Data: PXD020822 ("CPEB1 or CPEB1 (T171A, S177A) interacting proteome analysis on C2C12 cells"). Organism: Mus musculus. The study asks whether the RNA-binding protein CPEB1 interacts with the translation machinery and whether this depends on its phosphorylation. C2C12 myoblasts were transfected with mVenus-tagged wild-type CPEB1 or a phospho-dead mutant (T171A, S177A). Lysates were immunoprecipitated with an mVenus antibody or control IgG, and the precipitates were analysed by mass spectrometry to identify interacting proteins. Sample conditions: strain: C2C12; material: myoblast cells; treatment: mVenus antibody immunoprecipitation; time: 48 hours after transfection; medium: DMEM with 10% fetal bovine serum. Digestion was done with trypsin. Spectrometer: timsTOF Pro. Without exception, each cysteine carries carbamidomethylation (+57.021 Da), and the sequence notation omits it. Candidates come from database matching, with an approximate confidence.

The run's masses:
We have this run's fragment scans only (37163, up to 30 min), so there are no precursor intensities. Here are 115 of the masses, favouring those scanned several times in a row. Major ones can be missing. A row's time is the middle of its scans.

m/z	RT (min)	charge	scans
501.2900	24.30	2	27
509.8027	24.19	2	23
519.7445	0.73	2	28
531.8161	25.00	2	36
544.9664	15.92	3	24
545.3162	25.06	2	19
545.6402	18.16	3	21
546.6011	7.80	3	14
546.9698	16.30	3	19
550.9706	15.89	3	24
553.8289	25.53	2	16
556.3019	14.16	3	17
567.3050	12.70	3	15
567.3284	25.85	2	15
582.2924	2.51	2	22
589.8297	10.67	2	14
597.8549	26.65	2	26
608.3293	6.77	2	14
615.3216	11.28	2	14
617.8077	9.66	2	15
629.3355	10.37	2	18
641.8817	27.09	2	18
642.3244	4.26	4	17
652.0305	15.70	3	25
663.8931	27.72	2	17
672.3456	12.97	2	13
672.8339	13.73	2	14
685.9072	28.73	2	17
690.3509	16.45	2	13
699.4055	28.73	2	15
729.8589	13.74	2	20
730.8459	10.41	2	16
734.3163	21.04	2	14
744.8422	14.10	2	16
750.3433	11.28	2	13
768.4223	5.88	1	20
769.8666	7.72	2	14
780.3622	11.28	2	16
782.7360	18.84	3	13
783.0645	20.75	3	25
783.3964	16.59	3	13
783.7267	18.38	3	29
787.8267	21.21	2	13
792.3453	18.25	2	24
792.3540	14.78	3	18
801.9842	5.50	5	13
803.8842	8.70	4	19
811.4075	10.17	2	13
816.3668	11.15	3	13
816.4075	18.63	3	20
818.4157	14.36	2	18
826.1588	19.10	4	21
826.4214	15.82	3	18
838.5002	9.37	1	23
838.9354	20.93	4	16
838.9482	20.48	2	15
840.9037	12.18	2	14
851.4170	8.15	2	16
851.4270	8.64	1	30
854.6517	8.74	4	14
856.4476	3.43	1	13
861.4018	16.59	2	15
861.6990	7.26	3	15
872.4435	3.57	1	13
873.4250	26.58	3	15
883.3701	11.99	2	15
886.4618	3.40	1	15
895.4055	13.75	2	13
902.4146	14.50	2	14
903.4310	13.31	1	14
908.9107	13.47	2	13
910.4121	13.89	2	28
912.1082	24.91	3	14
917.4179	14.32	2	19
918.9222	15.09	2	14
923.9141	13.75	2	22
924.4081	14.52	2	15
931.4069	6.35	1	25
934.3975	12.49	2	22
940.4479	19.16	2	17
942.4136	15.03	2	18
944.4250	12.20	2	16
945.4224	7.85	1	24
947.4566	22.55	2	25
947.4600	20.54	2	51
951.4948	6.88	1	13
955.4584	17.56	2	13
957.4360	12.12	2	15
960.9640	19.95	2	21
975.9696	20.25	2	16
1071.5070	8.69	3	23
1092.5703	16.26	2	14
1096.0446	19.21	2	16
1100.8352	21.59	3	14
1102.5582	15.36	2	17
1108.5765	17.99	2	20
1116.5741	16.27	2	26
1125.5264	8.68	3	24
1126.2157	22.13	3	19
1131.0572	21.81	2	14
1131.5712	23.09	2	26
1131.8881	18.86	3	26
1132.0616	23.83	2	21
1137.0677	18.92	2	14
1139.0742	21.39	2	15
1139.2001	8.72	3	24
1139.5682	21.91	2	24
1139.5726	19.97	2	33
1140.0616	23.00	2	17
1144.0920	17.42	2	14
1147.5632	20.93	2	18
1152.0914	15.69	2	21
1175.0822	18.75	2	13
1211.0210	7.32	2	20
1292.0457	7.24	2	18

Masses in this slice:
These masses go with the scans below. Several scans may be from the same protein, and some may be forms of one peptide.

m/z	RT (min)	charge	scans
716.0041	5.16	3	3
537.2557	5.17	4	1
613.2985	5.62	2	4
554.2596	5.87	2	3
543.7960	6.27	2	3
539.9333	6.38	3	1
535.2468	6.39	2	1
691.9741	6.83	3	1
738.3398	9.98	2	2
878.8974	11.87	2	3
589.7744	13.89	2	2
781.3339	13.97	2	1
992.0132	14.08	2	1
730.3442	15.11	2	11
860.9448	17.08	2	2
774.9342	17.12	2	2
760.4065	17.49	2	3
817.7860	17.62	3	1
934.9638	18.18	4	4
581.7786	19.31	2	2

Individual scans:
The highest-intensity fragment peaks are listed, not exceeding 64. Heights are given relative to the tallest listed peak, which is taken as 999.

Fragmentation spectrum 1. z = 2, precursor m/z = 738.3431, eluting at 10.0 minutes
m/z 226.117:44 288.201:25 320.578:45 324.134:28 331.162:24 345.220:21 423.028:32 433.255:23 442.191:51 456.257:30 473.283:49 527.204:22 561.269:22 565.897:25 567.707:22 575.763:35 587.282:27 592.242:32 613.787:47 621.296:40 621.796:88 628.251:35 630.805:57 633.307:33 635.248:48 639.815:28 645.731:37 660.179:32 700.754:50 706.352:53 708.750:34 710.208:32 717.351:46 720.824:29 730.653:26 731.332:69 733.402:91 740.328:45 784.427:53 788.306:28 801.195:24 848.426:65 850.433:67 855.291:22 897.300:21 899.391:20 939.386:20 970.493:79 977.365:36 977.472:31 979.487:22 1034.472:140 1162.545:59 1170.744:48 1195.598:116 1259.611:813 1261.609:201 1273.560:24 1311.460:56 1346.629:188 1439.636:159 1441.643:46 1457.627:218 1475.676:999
Peak annotations: 288.201 = y2 +IR, 473.283 = y4 +NA, 733.402 = y6 +M(+15.99)L, 848.426 = y7 +D, 977.472 = y8 +E, 1162.545 = y10 +QG, 1259.611 = y11 +P, 1346.629 = y12 +S, 442.191 = b4, 628.251 = b6 +GE, 456.257 = y4-NH3, 784.427 = y7-CH4SO, 970.493 = y9-CH4SO, 1195.598 = y11-CH4SO, 621.296 = y11-H2O^2, 621.796 = y11-NH3^2, 1475.676 = precursor, 527.204 = int. PQGED
Putative IDs:
1. ESPQGEDM(+15.99)LNAIR, probability 99%
Protein: Protein MTSS 1 (Mtss1, Q8R1S4)

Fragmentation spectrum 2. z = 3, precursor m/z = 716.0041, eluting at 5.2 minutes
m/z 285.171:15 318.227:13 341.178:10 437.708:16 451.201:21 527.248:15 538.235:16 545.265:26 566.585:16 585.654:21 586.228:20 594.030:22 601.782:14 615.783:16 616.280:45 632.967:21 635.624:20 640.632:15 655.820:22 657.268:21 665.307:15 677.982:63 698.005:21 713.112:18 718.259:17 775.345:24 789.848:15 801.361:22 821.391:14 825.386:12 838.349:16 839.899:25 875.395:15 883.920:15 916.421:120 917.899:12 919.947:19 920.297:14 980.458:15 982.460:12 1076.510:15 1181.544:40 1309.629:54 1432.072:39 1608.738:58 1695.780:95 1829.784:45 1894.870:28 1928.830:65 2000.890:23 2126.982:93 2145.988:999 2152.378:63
Peak annotations: 916.421 = y10, 527.248 = y11^2 +H, 1181.544 = y13 +GA, 1309.629 = y14 +K, 1608.738 = y17 +PSD, 1695.780 = y18 +S, 883.920 = y19^2 +A, 1894.870 = y21 +GA, 677.982 = y22^3 +H, 451.201 = b6, 538.235 = b7 +S, 615.783 = b14^2, 1829.784 = b21, 1928.830 = b22 +V, 801.361 = y9-H2O, 839.899 = y18-NH3^2, 875.395 = y19-NH3^2
Putative IDs:
1. GGHGAASPSDKGAHPSGGADDVAK, probability 90%
Protein: Cytoskeleton-associated protein 4 (Ckap4, Q8BMK4)

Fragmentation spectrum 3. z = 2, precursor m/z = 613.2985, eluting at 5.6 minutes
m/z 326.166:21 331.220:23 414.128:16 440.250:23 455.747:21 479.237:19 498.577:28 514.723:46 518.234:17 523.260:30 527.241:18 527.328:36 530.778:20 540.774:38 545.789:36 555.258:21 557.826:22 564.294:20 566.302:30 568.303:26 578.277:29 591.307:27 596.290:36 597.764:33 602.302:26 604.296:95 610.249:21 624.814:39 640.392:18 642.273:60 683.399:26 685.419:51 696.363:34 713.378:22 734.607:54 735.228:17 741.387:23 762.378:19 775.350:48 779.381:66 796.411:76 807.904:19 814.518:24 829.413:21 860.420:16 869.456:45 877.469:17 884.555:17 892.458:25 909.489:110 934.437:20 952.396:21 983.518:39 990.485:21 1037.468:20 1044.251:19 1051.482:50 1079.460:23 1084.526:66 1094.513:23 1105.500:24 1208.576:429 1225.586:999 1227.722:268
Peak annotations: 331.220 = y2 +RR, 796.411 = y6, 909.489 = y7 +I, 1051.482 = b9, 564.294 = y4-NH3, 779.381 = y6-NH3, 892.458 = y7-NH3, 1094.513 = y9-NH3, 604.296 = precursor-H2O^2, 1225.586 = precursor
Putative IDs:
1. NSDISQSYRR, probability 90%
Protein: Protein MTSS 1 (Mtss1, Q8R1S4)

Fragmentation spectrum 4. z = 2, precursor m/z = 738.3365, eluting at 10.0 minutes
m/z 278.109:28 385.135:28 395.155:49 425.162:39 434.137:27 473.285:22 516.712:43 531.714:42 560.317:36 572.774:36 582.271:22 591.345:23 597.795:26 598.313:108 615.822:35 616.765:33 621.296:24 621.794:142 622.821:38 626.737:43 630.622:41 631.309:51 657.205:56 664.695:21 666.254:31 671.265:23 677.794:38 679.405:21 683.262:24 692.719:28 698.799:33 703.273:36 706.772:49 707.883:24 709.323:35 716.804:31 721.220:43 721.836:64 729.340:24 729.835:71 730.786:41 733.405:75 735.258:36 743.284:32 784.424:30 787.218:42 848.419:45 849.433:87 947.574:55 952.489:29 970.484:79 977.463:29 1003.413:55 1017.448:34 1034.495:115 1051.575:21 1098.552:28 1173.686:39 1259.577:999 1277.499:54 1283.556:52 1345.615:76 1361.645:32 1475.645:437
The same precursor as scan 1 and at about the same time. Recurring here: that scan's y4, y6, y7 and y8.
Peak annotations: 473.285 = y4, 733.405 = y6 +M(+15.99)L, 848.419 = y7 +D, 977.463 = y8 +E, 1034.495 = y9 +G, 743.284 = b7, 1003.413 = b9 +M(+15.99)L, 1098.552 = y10-CH4SO, 572.774 = y10-H2O^2, 621.296 = y11-H2O^2, 621.794 = y11-NH3^2, 425.162 = b4-NH3, 1283.556 = b12-H2O, 729.340 = precursor-H2O^2, 729.835 = precursor-NH3^2
Putative IDs:
1. ESPQGEDM(+15.99)LNAIR, probability 90%
Protein: Protein MTSS 1 (Mtss1, Q8R1S4)

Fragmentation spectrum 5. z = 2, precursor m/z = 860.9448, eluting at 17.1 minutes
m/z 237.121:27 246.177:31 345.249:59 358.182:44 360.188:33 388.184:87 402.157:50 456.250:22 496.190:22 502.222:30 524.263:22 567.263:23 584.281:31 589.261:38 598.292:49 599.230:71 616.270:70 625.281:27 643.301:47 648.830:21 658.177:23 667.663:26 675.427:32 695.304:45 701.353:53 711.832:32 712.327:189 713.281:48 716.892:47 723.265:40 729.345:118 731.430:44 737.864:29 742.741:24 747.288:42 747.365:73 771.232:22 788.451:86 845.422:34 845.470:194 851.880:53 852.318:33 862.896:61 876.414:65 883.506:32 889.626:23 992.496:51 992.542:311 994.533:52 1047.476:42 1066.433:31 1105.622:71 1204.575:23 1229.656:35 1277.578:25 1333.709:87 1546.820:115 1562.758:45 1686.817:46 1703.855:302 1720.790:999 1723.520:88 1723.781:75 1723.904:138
Peak annotations: no assignments
Putative IDs: no reliable match

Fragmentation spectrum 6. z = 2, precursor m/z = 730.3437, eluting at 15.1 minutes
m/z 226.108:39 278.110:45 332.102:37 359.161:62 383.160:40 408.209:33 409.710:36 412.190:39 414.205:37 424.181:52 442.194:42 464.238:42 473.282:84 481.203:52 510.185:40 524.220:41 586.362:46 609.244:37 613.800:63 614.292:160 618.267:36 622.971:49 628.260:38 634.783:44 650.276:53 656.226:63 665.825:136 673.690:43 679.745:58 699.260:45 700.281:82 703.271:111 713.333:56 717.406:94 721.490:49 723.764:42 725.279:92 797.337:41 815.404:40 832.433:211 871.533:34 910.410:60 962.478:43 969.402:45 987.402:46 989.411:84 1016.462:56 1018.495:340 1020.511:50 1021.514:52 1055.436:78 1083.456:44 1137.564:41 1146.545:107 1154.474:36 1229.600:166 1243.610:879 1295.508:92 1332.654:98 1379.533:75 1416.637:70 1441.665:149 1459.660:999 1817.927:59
Compared with scan 4, this peptide measures about 15.99 Da lighter. Shared peaks include scan 4's y4. Shifted by that mass: that scan's y6 to 717.406, y7 to 832.433, y9 to 1018.495.
Peak annotations: 473.282 = y4, 586.362 = y5 +L, 717.406 = y6 +M, 832.433 = y7 +D, 1018.495 = y9 +GE, 1146.545 = y10 +Q, 1243.610 = y11 +P, 665.825 = y12^2 +S, 442.194 = b4, 628.260 = b6 +GE, 987.402 = b9 +DML, 815.404 = y7-NH3, 408.209 = y7-NH3^2, 613.800 = y11-NH3^2, 424.181 = b4-H2O, 481.203 = b5-H2O, 725.279 = b7-H2O, 969.402 = b9-H2O, 1083.456 = b10-H2O, 1154.474 = b11-H2O
Putative IDs:
1. ESPQGEDMLNAIR, probability 99%
Protein: Protein MTSS 1 (Mtss1, Q8R1S4)

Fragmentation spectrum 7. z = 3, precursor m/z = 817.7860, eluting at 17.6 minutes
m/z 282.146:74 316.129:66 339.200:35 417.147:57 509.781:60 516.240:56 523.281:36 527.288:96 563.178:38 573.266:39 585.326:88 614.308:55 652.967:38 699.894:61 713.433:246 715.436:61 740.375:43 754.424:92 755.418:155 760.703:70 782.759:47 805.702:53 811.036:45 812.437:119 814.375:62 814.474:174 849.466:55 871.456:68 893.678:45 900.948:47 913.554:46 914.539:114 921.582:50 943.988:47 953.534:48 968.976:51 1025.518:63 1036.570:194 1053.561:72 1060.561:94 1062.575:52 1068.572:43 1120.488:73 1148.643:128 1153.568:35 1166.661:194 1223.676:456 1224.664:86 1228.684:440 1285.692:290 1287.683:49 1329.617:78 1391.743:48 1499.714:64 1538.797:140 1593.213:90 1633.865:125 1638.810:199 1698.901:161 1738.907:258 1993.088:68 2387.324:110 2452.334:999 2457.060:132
Peak annotations: 713.433 = y7, 814.474 = y8 +T, 913.554 = y9 +V, 1060.561 = y10 +M(+15.99), 1228.684 = y12 +PA, 1285.692 = y13 +G, 699.894 = y14^2 +L, 849.466 = y17^2 +PTT, 754.424 = b8, 1053.561 = b11 +PTT, 527.288 = b11^2, 1166.661 = b12 +L, 1223.676 = b13 +G, 1391.743 = b15 +PA, 1538.797 = b16 +M(+15.99), 1738.907 = b18 +VT, 1148.643 = b12-H2O, 339.200 = int. AGLP
Putative IDs:
1. RPASTAGLPTTLGPAM(+15.99)VTPGVATIR, probability 90%
Protein: Protein MTSS 1 (Mtss1, Q8R1S4)

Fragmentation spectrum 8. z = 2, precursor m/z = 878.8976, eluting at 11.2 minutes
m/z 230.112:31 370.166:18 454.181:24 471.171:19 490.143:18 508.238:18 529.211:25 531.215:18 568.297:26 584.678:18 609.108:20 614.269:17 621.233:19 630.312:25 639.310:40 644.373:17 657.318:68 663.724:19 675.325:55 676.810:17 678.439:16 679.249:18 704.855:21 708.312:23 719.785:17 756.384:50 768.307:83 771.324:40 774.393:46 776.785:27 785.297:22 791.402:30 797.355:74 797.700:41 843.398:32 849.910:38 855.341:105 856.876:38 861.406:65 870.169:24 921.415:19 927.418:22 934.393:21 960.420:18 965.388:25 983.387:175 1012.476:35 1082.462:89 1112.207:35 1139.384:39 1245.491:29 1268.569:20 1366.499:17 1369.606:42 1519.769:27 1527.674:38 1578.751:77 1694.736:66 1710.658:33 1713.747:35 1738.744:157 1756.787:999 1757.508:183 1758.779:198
Peak annotations: 621.233 = y5, 768.307 = y6 +F, 855.341 = y7 +S, 983.387 = y8 +Q, 1082.462 = y9 +V, 1268.569 = y11 +SV, 1369.606 = y12 +T, 1527.674 = y14 +GT, 230.112 = b2 +TQ, 675.325 = b7, 774.393 = b8 +V, 1578.751 = b15, 965.388 = y8-H2O, 370.166 = b4-H2O, 657.318 = b7-H2O, 756.384 = b8-H2O, 1756.787 = precursor
Putative IDs:
1. TQGTTSVVQSFNRGDC, probability 99%

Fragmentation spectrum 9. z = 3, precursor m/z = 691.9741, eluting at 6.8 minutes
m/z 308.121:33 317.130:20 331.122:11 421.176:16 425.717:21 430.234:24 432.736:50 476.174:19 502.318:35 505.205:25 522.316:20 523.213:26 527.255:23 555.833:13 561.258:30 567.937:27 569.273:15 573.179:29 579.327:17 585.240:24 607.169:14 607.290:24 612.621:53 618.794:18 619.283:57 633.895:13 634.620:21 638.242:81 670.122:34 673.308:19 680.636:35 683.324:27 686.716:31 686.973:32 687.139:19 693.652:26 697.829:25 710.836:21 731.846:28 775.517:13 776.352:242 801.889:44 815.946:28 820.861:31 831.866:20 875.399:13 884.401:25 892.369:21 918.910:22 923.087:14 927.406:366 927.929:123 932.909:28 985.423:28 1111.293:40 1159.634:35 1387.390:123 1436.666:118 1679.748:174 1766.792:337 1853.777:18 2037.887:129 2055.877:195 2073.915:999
Peak annotations: 579.327 = y4, 432.736 = y6^2 +RE, 618.794 = y9^2 +EQD, 683.324 = y10^2 +E, 1436.666 = y11 +A, 776.352 = y12^2 +D, 1679.748 = y13 +Q, 1766.792 = y14 +S, 927.406 = y15^2 +S, 308.121 = b3 +GYS, 523.213 = b5 +SQ, 638.242 = b6 +D, 831.866 = y13-NH3^2, 875.399 = y14-NH3^2, 918.910 = y15-NH3^2, 505.205 = b5-H2O, 2073.915 = precursor, 331.122 = int. SQD
Putative IDs:
1. GYSSQDAEEQDREFEKR, probability 99%
Protein: 182 kDa tankyrase-1-binding protein (Tnks1bp1, P58871)

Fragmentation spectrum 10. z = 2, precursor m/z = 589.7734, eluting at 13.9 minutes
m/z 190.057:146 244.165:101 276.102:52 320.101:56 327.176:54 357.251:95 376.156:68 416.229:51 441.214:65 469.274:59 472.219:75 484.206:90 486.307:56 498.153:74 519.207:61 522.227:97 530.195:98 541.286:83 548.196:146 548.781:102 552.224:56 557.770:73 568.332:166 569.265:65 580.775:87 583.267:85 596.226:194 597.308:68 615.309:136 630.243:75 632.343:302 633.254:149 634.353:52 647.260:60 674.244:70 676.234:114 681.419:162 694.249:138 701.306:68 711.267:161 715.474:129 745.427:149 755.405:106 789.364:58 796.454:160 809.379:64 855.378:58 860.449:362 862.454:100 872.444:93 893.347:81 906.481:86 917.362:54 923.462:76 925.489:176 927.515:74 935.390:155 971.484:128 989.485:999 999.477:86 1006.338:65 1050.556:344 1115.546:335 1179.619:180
Peak annotations: 244.165 = y2 +PK, 357.251 = y3 +L, 632.343 = y5 +M(+15.99)Q, 745.427 = y6 +I, 860.449 = y7 +D, 989.485 = y8 +E, 190.057 = b1 +(+42.01)-M(+15.99), 694.249 = b5, 935.390 = b7 +QL, 615.309 = y5-NH3, 796.454 = y7-CH4SO, 971.484 = y8-H2O, 630.243 = b5-CH4SO, 676.234 = b5-H2O, 917.362 = b7-H2O, 580.775 = precursor-H2O^2, 376.156 = int. DIM(+15.99)
Putative IDs:
1. (+42.01)-M(+15.99)EDIM(+15.99)QLPK, probability 99%
Protein: Replication protein A 14 kDa subunit (Rpa3, Q9CQ71)

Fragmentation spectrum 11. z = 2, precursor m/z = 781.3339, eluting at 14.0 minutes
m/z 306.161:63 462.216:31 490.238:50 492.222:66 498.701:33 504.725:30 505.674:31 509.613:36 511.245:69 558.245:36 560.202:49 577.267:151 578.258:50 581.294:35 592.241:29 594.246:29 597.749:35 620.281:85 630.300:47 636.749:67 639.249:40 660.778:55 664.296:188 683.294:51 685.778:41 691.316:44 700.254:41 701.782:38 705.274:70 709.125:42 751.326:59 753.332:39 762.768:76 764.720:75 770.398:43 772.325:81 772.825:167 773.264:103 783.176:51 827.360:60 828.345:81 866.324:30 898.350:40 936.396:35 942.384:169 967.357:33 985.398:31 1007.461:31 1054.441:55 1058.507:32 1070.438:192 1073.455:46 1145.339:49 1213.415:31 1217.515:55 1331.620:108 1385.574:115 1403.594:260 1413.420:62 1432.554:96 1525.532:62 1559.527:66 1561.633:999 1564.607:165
Peak annotations: 490.238 = y6, 577.267 = y7 +S, 664.296 = y8 +S, 827.360 = y9 +Y, 942.384 = y10 +D, 1070.438 = y11 +Q, 1217.515 = y12 +F, 1403.594 = y13 +W, 492.222 = b4, 620.281 = b5 +Q, 985.398 = b8 +DYS, 1385.574 = y13-H2O, 772.325 = precursor-H2O^2, 772.825 = precursor-NH3^2
Putative IDs:
1. SAWFQDYSSGGGGSR, probability 99%
Protein: 182 kDa tankyrase-1-binding protein (Tnks1bp1, P58871)

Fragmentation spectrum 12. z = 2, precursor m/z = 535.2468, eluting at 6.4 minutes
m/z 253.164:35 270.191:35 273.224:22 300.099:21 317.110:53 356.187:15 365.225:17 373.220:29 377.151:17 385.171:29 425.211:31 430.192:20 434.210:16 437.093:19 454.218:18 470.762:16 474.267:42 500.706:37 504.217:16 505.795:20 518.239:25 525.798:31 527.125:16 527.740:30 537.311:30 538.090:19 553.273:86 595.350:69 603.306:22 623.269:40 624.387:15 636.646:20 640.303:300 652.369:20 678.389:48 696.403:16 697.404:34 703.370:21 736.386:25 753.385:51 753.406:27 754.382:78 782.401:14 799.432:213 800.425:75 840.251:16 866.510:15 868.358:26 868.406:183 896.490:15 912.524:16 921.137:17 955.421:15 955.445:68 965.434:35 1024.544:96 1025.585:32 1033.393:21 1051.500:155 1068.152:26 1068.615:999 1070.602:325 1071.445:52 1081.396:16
Peak annotations: 425.211 = y3 +SYR, 553.273 = y4 +Q, 640.303 = y5 +S, 753.385 = y6 +I, 868.406 = y7 +D, 955.445 = y8 +S, 317.110 = b3 +NSD, 430.192 = b4 +I, 623.269 = y5-NH3
Putative IDs:
1. NSDISQSYR, probability 99%
Protein: Protein MTSS 1 (Mtss1, Q8R1S4)

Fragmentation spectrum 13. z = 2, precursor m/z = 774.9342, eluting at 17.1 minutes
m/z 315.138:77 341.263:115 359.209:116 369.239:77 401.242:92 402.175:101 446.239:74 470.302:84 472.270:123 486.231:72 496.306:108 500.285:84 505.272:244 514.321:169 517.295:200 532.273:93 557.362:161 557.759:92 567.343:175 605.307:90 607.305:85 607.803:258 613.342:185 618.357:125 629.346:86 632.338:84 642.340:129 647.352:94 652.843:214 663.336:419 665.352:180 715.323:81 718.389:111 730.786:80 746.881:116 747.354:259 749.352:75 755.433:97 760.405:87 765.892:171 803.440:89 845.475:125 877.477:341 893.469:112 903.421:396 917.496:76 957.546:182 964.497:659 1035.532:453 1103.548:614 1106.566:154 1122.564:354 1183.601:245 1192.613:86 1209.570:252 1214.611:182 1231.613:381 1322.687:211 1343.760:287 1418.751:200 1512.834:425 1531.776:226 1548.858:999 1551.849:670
Peak annotations: 505.272 = y5, 663.336 = y7 +AS, 877.477 = y9 +TL, 964.497 = y10 +S, 1035.532 = y11 +A, 1122.564 = y12 +S, 605.307 = y13^2 +S, 1322.687 = y14 +I, 718.389 = y15^2 +L, 514.321 = b5, 957.546 = b10, 652.843 = y14-H2O^2, 1418.751 = y15-NH3, 496.306 = b5-H2O, 567.343 = b6-H2O, 755.433 = b8-H2O, 1548.858 = precursor
Putative IDs:
1. LLISSASTLASGVSSR, probability 75%

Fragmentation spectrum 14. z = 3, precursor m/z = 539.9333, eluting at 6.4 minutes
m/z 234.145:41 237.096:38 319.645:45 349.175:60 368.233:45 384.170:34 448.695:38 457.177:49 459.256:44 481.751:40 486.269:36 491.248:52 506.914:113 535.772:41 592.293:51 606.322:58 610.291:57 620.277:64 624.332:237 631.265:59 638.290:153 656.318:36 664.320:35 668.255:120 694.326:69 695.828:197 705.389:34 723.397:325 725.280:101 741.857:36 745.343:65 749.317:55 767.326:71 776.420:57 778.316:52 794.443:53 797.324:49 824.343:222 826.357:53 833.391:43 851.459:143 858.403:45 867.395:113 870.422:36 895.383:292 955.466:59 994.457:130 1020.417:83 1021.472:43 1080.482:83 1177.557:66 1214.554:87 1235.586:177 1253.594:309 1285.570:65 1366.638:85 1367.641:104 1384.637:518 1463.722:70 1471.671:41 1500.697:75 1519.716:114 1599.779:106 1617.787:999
Peak annotations: 234.145 = y2 +SK, 349.175 = y3 +D, 624.332 = y5 +FK, 723.397 = y6 +V, 794.443 = y7 +A, 851.459 = y8 +G, 1253.594 = y12, 695.828 = y13^2 +H, 638.290 = b7, 319.645 = b7^2, 767.326 = b8 +E, 384.170 = b8^2, 824.343 = b9 +G, 895.383 = b10 +A, 994.457 = b11 +V, 1384.637 = b14 +FKD, 1471.671 = b15 +S, 459.256 = y4-H2O, 606.322 = y5-H2O, 705.389 = y6-H2O, 776.420 = y7-H2O, 481.751 = y9-H2O^2, 1235.586 = y12-H2O, 1500.697 = y15-H2O, 620.277 = b7-H2O, 749.317 = b8-H2O, 1366.638 = b14-H2O, 1367.641 = b14-NH3, 610.291 = a7, 867.395 = a10, 1617.787 = precursor
Putative IDs:
1. VGAHGSEEGAVFKDSK, probability 99%
Protein: Cytoskeleton-associated protein 4 (Ckap4, Q8BMK4)

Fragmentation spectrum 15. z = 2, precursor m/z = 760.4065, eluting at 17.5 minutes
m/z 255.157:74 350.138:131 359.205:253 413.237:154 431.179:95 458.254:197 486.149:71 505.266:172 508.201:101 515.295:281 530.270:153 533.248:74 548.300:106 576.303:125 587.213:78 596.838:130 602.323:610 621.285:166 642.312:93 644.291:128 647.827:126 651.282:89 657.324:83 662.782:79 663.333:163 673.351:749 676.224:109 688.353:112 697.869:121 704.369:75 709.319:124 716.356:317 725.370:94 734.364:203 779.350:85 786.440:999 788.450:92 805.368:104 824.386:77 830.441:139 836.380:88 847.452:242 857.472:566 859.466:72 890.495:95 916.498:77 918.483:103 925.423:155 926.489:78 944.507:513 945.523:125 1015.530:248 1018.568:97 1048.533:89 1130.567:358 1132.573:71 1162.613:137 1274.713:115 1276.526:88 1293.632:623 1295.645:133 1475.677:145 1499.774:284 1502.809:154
Peak annotations: 359.205 = y3 +PSR, 515.295 = y5 +GV, 602.323 = y6 +S, 673.351 = y7 +A, 786.440 = y8 +L, 530.270 = y11^2 +ASD, 1130.567 = y12 +A, 1293.632 = y13 +Y, 734.364 = b7, 847.452 = b8 +L, 918.483 = b9 +A, 716.356 = b7-H2O, 890.495 = a9
Putative IDs:
1. LIYAASDLASGVPSR, probability 99%

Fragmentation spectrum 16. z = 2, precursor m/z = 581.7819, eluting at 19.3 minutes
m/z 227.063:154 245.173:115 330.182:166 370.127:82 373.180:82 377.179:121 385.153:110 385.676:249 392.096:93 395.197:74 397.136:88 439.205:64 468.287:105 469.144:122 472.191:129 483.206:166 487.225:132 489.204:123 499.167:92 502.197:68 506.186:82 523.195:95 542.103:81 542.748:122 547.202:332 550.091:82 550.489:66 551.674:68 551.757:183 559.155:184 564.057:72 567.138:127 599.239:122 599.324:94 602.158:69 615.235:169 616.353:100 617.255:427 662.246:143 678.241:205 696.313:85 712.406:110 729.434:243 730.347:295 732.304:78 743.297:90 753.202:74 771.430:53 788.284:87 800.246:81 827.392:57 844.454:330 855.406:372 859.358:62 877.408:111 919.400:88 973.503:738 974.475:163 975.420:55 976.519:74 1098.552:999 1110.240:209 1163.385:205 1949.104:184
Relative to scan 10, the neutral mass is about 15.98 Da lighter. Shifted by that mass: that scan's b7 to 919.400, y5 to 616.353, y6 to 729.434, y7 to 844.454, y8 to 973.503.
Peak annotations: 616.353 = y5, 729.434 = y6 +I, 844.454 = y7 +D, 973.503 = y8 +E, 547.202 = b4, 678.241 = b5 +M, 919.400 = b7 +QL, 468.287 = y4-NH3, 599.324 = y5-NH3, 712.406 = y6-NH3, 370.127 = b3-CH4SO, 483.206 = b4-CH4SO, 788.284 = b6-H2O, 489.204 = int. EDIM
Putative IDs:
1. (+42.01)-M(+15.99)EDIMQLPK, probability 99%
Protein: Replication protein A 14 kDa subunit (Rpa3, Q9CQ71)

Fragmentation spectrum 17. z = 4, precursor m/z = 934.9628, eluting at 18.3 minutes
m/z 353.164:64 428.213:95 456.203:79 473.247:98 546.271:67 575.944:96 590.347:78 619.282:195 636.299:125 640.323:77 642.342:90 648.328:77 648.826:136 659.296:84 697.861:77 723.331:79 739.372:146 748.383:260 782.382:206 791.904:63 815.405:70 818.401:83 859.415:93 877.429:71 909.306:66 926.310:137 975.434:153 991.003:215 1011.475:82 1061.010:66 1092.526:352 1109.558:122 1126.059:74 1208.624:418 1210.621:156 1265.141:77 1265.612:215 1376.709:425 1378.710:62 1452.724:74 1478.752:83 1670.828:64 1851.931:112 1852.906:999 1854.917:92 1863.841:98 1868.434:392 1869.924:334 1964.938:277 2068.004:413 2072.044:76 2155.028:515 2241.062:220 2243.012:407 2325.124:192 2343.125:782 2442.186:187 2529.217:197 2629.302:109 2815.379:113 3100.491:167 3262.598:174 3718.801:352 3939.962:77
Peak annotations: 590.347 = y5, 1852.906 = y17, 991.003 = y18^2 +Q, 2068.004 = y19 +S, 2155.028 = y20 +S, 2343.125 = y22 +TS, 2442.186 = y23 +V, 2529.217 = y24 +S, 1265.141 = y24^2, 636.299 = b6, 723.331 = b7 +S, 1109.558 = b11, 1208.624 = b12 +V, 1378.710 = y13-NH3, 456.203 = b5-NH3, 619.282 = b6-NH3, 818.401 = b8-H2O, 1092.526 = b11-NH3, 1376.709 = b14-H2O, 1478.752 = b15-NH3, 1964.938 = b20-NH3, 2325.124 = b23-NH3
Putative IDs:
1. QSSGLYSLSSVVSVTSSSQPVTCNVAHPATN(+0.98)TKVDK, probability 45%
2. QSSGLYSLSSVVSVTSSSQPVTCN(+0.98)VAHPATNTKVDK, probability 35%

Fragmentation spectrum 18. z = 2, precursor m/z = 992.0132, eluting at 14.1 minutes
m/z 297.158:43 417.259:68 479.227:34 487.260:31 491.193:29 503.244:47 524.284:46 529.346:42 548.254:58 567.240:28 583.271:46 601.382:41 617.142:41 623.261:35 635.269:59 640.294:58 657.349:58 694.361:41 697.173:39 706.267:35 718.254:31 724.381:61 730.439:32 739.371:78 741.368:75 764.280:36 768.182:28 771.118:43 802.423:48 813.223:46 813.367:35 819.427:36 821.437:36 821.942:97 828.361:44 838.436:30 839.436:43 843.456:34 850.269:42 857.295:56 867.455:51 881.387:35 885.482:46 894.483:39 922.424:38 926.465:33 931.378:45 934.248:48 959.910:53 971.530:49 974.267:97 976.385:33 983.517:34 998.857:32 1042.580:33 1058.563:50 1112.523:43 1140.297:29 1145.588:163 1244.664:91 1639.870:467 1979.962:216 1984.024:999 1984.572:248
Peak annotations: 529.346 = y5, 843.456 = y8 +NEA, 971.530 = y9 +Q, 1058.563 = y10 +S, 1145.588 = y11 +S, 1244.664 = y12 +V, 1639.870 = y16, 640.294 = b7, 739.371 = b8 +V, 838.436 = b9 +V, 983.517 = precursor-NH3^2
Putative IDs:
1. GSAQPQAVVSSQNEALLGAR, probability 90%
Protein: Armadillo repeat containing, X-linked 4 (Armcx4, E9PWM3)

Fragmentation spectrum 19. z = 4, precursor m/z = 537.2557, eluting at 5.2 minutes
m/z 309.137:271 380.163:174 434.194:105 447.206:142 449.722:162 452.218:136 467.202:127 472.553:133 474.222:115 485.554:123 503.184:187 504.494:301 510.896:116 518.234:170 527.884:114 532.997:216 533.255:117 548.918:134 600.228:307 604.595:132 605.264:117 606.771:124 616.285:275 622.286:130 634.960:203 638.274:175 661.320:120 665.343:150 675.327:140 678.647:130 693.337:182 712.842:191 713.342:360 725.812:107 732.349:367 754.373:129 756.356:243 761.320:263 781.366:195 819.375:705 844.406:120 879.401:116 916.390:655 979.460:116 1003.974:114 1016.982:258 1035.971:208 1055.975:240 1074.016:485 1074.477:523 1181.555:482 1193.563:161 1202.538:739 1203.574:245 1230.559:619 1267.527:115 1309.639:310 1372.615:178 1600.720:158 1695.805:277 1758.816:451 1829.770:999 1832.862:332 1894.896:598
The same neutral mass as scan 2, in a different charge state and at about the same time. Recurring here: that scan's b21, y13, y14, y18 and y21.
Peak annotations: 675.327 = y7, 732.349 = y8 +G, 819.375 = y9 +S, 1181.555 = y13, 1309.639 = y14 +K, 712.842 = y15^2 +D, 756.356 = y16^2 +S, 1695.805 = y18 +SP, 1894.896 = y21 +GAA, 380.163 = b5, 1230.559 = b14, 1829.770 = b21, 449.722 = y10-H2O^2, 1035.971 = y23-H2O^2, 309.137 = b8-H2O^2, 474.222 = b11-H2O^2, 606.771 = b14-H2O^2, 532.997 = precursor-NH3^4
Putative IDs:
1. GGHGAASPSDKGAHPSGGADDVAK, probability 99%
Protein: Cytoskeleton-associated protein 4 (Ckap4, Q8BMK4)

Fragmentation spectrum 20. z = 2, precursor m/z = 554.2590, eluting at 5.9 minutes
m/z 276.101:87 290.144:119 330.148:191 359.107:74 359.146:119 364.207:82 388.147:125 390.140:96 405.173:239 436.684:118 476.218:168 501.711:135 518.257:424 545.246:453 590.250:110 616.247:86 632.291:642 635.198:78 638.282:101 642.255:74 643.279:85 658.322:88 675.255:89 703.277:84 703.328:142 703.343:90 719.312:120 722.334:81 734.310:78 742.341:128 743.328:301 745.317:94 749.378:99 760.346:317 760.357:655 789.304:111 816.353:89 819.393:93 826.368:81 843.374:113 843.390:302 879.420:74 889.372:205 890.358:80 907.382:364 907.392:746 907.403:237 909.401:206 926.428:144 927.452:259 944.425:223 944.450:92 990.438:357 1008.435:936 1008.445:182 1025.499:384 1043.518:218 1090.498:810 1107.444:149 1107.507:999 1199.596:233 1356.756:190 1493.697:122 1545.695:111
Peak annotations: 290.144 = y2 +N(+0.98)R, 405.173 = y3 +N(+0.98), 518.257 = y4 +L, 632.291 = y5 +N, 760.357 = y6 +Q, 907.392 = y7 +M(+15.99), 1008.445 = y8 +T, 476.218 = b4, 590.250 = b5 +N, 703.343 = b6 +L, 388.147 = y3-NH3, 743.328 = y6-NH3, 843.390 = y7-CH4SO, 890.358 = y7-NH3, 990.438 = y8-H2O, 330.148 = b3-H2O, 545.246 = precursor-H2O^2, 1107.507 = precursor
Putative IDs:
1. VTM(+15.99)QNLN(+0.98)N(+0.98)R, probability 99%
Protein: Keratin, type I cytoskeletal 28 (Krt28, A6BLY7) (or a close relative), a common contaminant

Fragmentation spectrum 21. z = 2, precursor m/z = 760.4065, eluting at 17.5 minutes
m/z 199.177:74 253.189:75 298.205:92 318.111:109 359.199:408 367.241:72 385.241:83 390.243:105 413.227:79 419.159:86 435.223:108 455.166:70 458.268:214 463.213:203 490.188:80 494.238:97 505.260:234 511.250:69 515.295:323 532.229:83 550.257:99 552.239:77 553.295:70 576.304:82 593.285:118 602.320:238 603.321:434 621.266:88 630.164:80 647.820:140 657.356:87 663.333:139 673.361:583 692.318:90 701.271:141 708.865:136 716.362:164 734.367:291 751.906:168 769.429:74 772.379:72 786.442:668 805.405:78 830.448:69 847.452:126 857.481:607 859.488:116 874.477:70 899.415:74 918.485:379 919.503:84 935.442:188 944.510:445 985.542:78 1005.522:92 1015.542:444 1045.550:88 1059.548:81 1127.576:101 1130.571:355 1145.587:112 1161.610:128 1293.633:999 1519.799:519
Same precursor as scan 15 and at about the same time. Recurring here: scan 15's b9, y3, y5, y6, y7, y8, y12 and y13.
Peak annotations: 359.199 = y3 +PSR, 458.268 = y4 +V, 515.295 = y5 +G, 602.320 = y6 +S, 673.361 = y7 +A, 786.442 = y8 +L, 1059.548 = y11 +ASD, 1130.571 = y12 +A, 1293.633 = y13 +Y, 390.243 = b3 +LIY, 734.367 = b7, 847.452 = b8 +L, 918.485 = b9 +A, 1005.522 = b10 +S, 1161.610 = b12 +GV, 769.429 = y8-NH3, 716.362 = b7-H2O, 199.177 = a2, 751.906 = precursor-NH3^2, 1519.799 = precursor
Putative IDs:
1. LIYAASDLASGVPSR, probability 99%

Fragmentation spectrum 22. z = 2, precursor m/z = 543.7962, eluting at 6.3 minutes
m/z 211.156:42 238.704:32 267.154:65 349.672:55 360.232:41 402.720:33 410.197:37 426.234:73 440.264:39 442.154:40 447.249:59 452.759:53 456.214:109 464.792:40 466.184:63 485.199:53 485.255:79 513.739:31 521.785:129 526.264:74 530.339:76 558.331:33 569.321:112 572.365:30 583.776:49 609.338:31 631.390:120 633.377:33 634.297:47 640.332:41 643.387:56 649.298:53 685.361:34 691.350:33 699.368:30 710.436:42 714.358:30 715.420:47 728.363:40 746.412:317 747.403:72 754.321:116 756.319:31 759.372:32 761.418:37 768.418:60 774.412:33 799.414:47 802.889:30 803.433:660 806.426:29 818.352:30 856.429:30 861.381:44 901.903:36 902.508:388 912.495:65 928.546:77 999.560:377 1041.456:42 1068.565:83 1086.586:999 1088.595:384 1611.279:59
Peak annotations: 360.232 = y3 +GKR, 530.339 = y5 +GL, 631.390 = y6 +T, 746.412 = y7 +D, 803.433 = y8 +G, 902.508 = y9 +V, 999.560 = y10 +P, 456.214 = b5, 912.495 = b10, 1086.586 = precursor
Putative IDs:
1. SPVGDTGLGKR, probability 99%
Protein: 182 kDa tankyrase-1-binding protein (Tnks1bp1, P58871)

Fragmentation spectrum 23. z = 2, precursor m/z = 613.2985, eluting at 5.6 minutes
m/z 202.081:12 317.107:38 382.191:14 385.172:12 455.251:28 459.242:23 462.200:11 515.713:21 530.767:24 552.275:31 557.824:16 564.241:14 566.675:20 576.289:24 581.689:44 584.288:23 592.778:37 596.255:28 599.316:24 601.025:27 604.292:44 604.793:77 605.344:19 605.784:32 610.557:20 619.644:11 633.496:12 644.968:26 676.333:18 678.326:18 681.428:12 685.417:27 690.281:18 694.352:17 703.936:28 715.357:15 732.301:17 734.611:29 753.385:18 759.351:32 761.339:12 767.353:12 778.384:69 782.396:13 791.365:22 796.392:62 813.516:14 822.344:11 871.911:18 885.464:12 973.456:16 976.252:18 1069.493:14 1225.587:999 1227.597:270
Peak annotations: 796.392 = y6, 455.251 = y7^2 +I, 202.081 = b2 +NS, 317.107 = b3 +D, 778.384 = y6-H2O, 604.292 = precursor-H2O^2, 604.793 = precursor-NH3^2, 1225.587 = precursor
Putative IDs:
1. NSDISQSYRR, probability 90%
Protein: Protein MTSS 1 (Mtss1, Q8R1S4)

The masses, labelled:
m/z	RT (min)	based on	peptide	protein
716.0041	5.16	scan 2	GGHGAASPSDKGAHPSGGADDVAK	Ckap4
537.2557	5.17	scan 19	GGHGAASPSDKGAHPSGGADDVAK	Ckap4
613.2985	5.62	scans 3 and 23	NSDISQSYRR	Mtss1
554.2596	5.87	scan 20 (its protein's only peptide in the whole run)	VTM(+15.99)QNLN(+0.98)N(+0.98)R	Krt28 (or a close relative), a contaminant (rests on one peptide)
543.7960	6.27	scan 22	SPVGDTGLGKR	Tnks1bp1
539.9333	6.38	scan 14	VGAHGSEEGAVFKDSK	Ckap4
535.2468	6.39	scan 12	NSDISQSYR	Mtss1
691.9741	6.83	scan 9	GYSSQDAEEQDREFEKR	Tnks1bp1
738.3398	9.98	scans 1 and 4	ESPQGEDM(+15.99)LNAIR	Mtss1
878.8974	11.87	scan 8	TQGTTSVVQSFNRGDC	-
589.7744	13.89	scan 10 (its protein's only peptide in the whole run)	(+42.01)-M(+15.99)EDIM(+15.99)QLPK	Rpa3 (rests on one peptide)
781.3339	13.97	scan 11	SAWFQDYSSGGGGSR	Tnks1bp1
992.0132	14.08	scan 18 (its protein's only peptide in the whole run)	GSAQPQAVVSSQNEALLGAR	Armcx4 (rests on one peptide)
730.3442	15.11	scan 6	ESPQGEDMLNAIR	Mtss1
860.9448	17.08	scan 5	unknown	-
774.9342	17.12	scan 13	LLISSASTLASGVSSR (uncertain)	-
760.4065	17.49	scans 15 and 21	LIYAASDLASGVPSR	-
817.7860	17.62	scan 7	RPASTAGLPTTLGPAM(+15.99)VTPGVATIR	Mtss1
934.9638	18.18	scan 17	QSSGLYSLSSVVSVTSSSQPVTCNVAHPATN(+0.98)TKVDK (site uncertain)	-
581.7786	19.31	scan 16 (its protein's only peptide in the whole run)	(+42.01)-M(+15.99)EDIMQLPK	Rpa3 (rests on one peptide)

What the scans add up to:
- Scans 1, 3, 4, 6, 7, 12 and 23: 4 peptides of Protein MTSS 1 (Mtss1, Q8R1S4). These scans cover residues 555-564, 570-594 and 728-740 of its 759 residues.
- Scans 2, 14 and 19: 2 peptides of Cytoskeleton-associated protein 4 (Ckap4, Q8BMK4). These scans cover residues 11-34 and 362-377 of its 575 residues.
- Scans 9, 11 and 22: 3 peptides of 182 kDa tankyrase-1-binding protein (Tnks1bp1, P58871). These scans cover residues 763-773, 909-925 and 947-961 of its 1720 residues.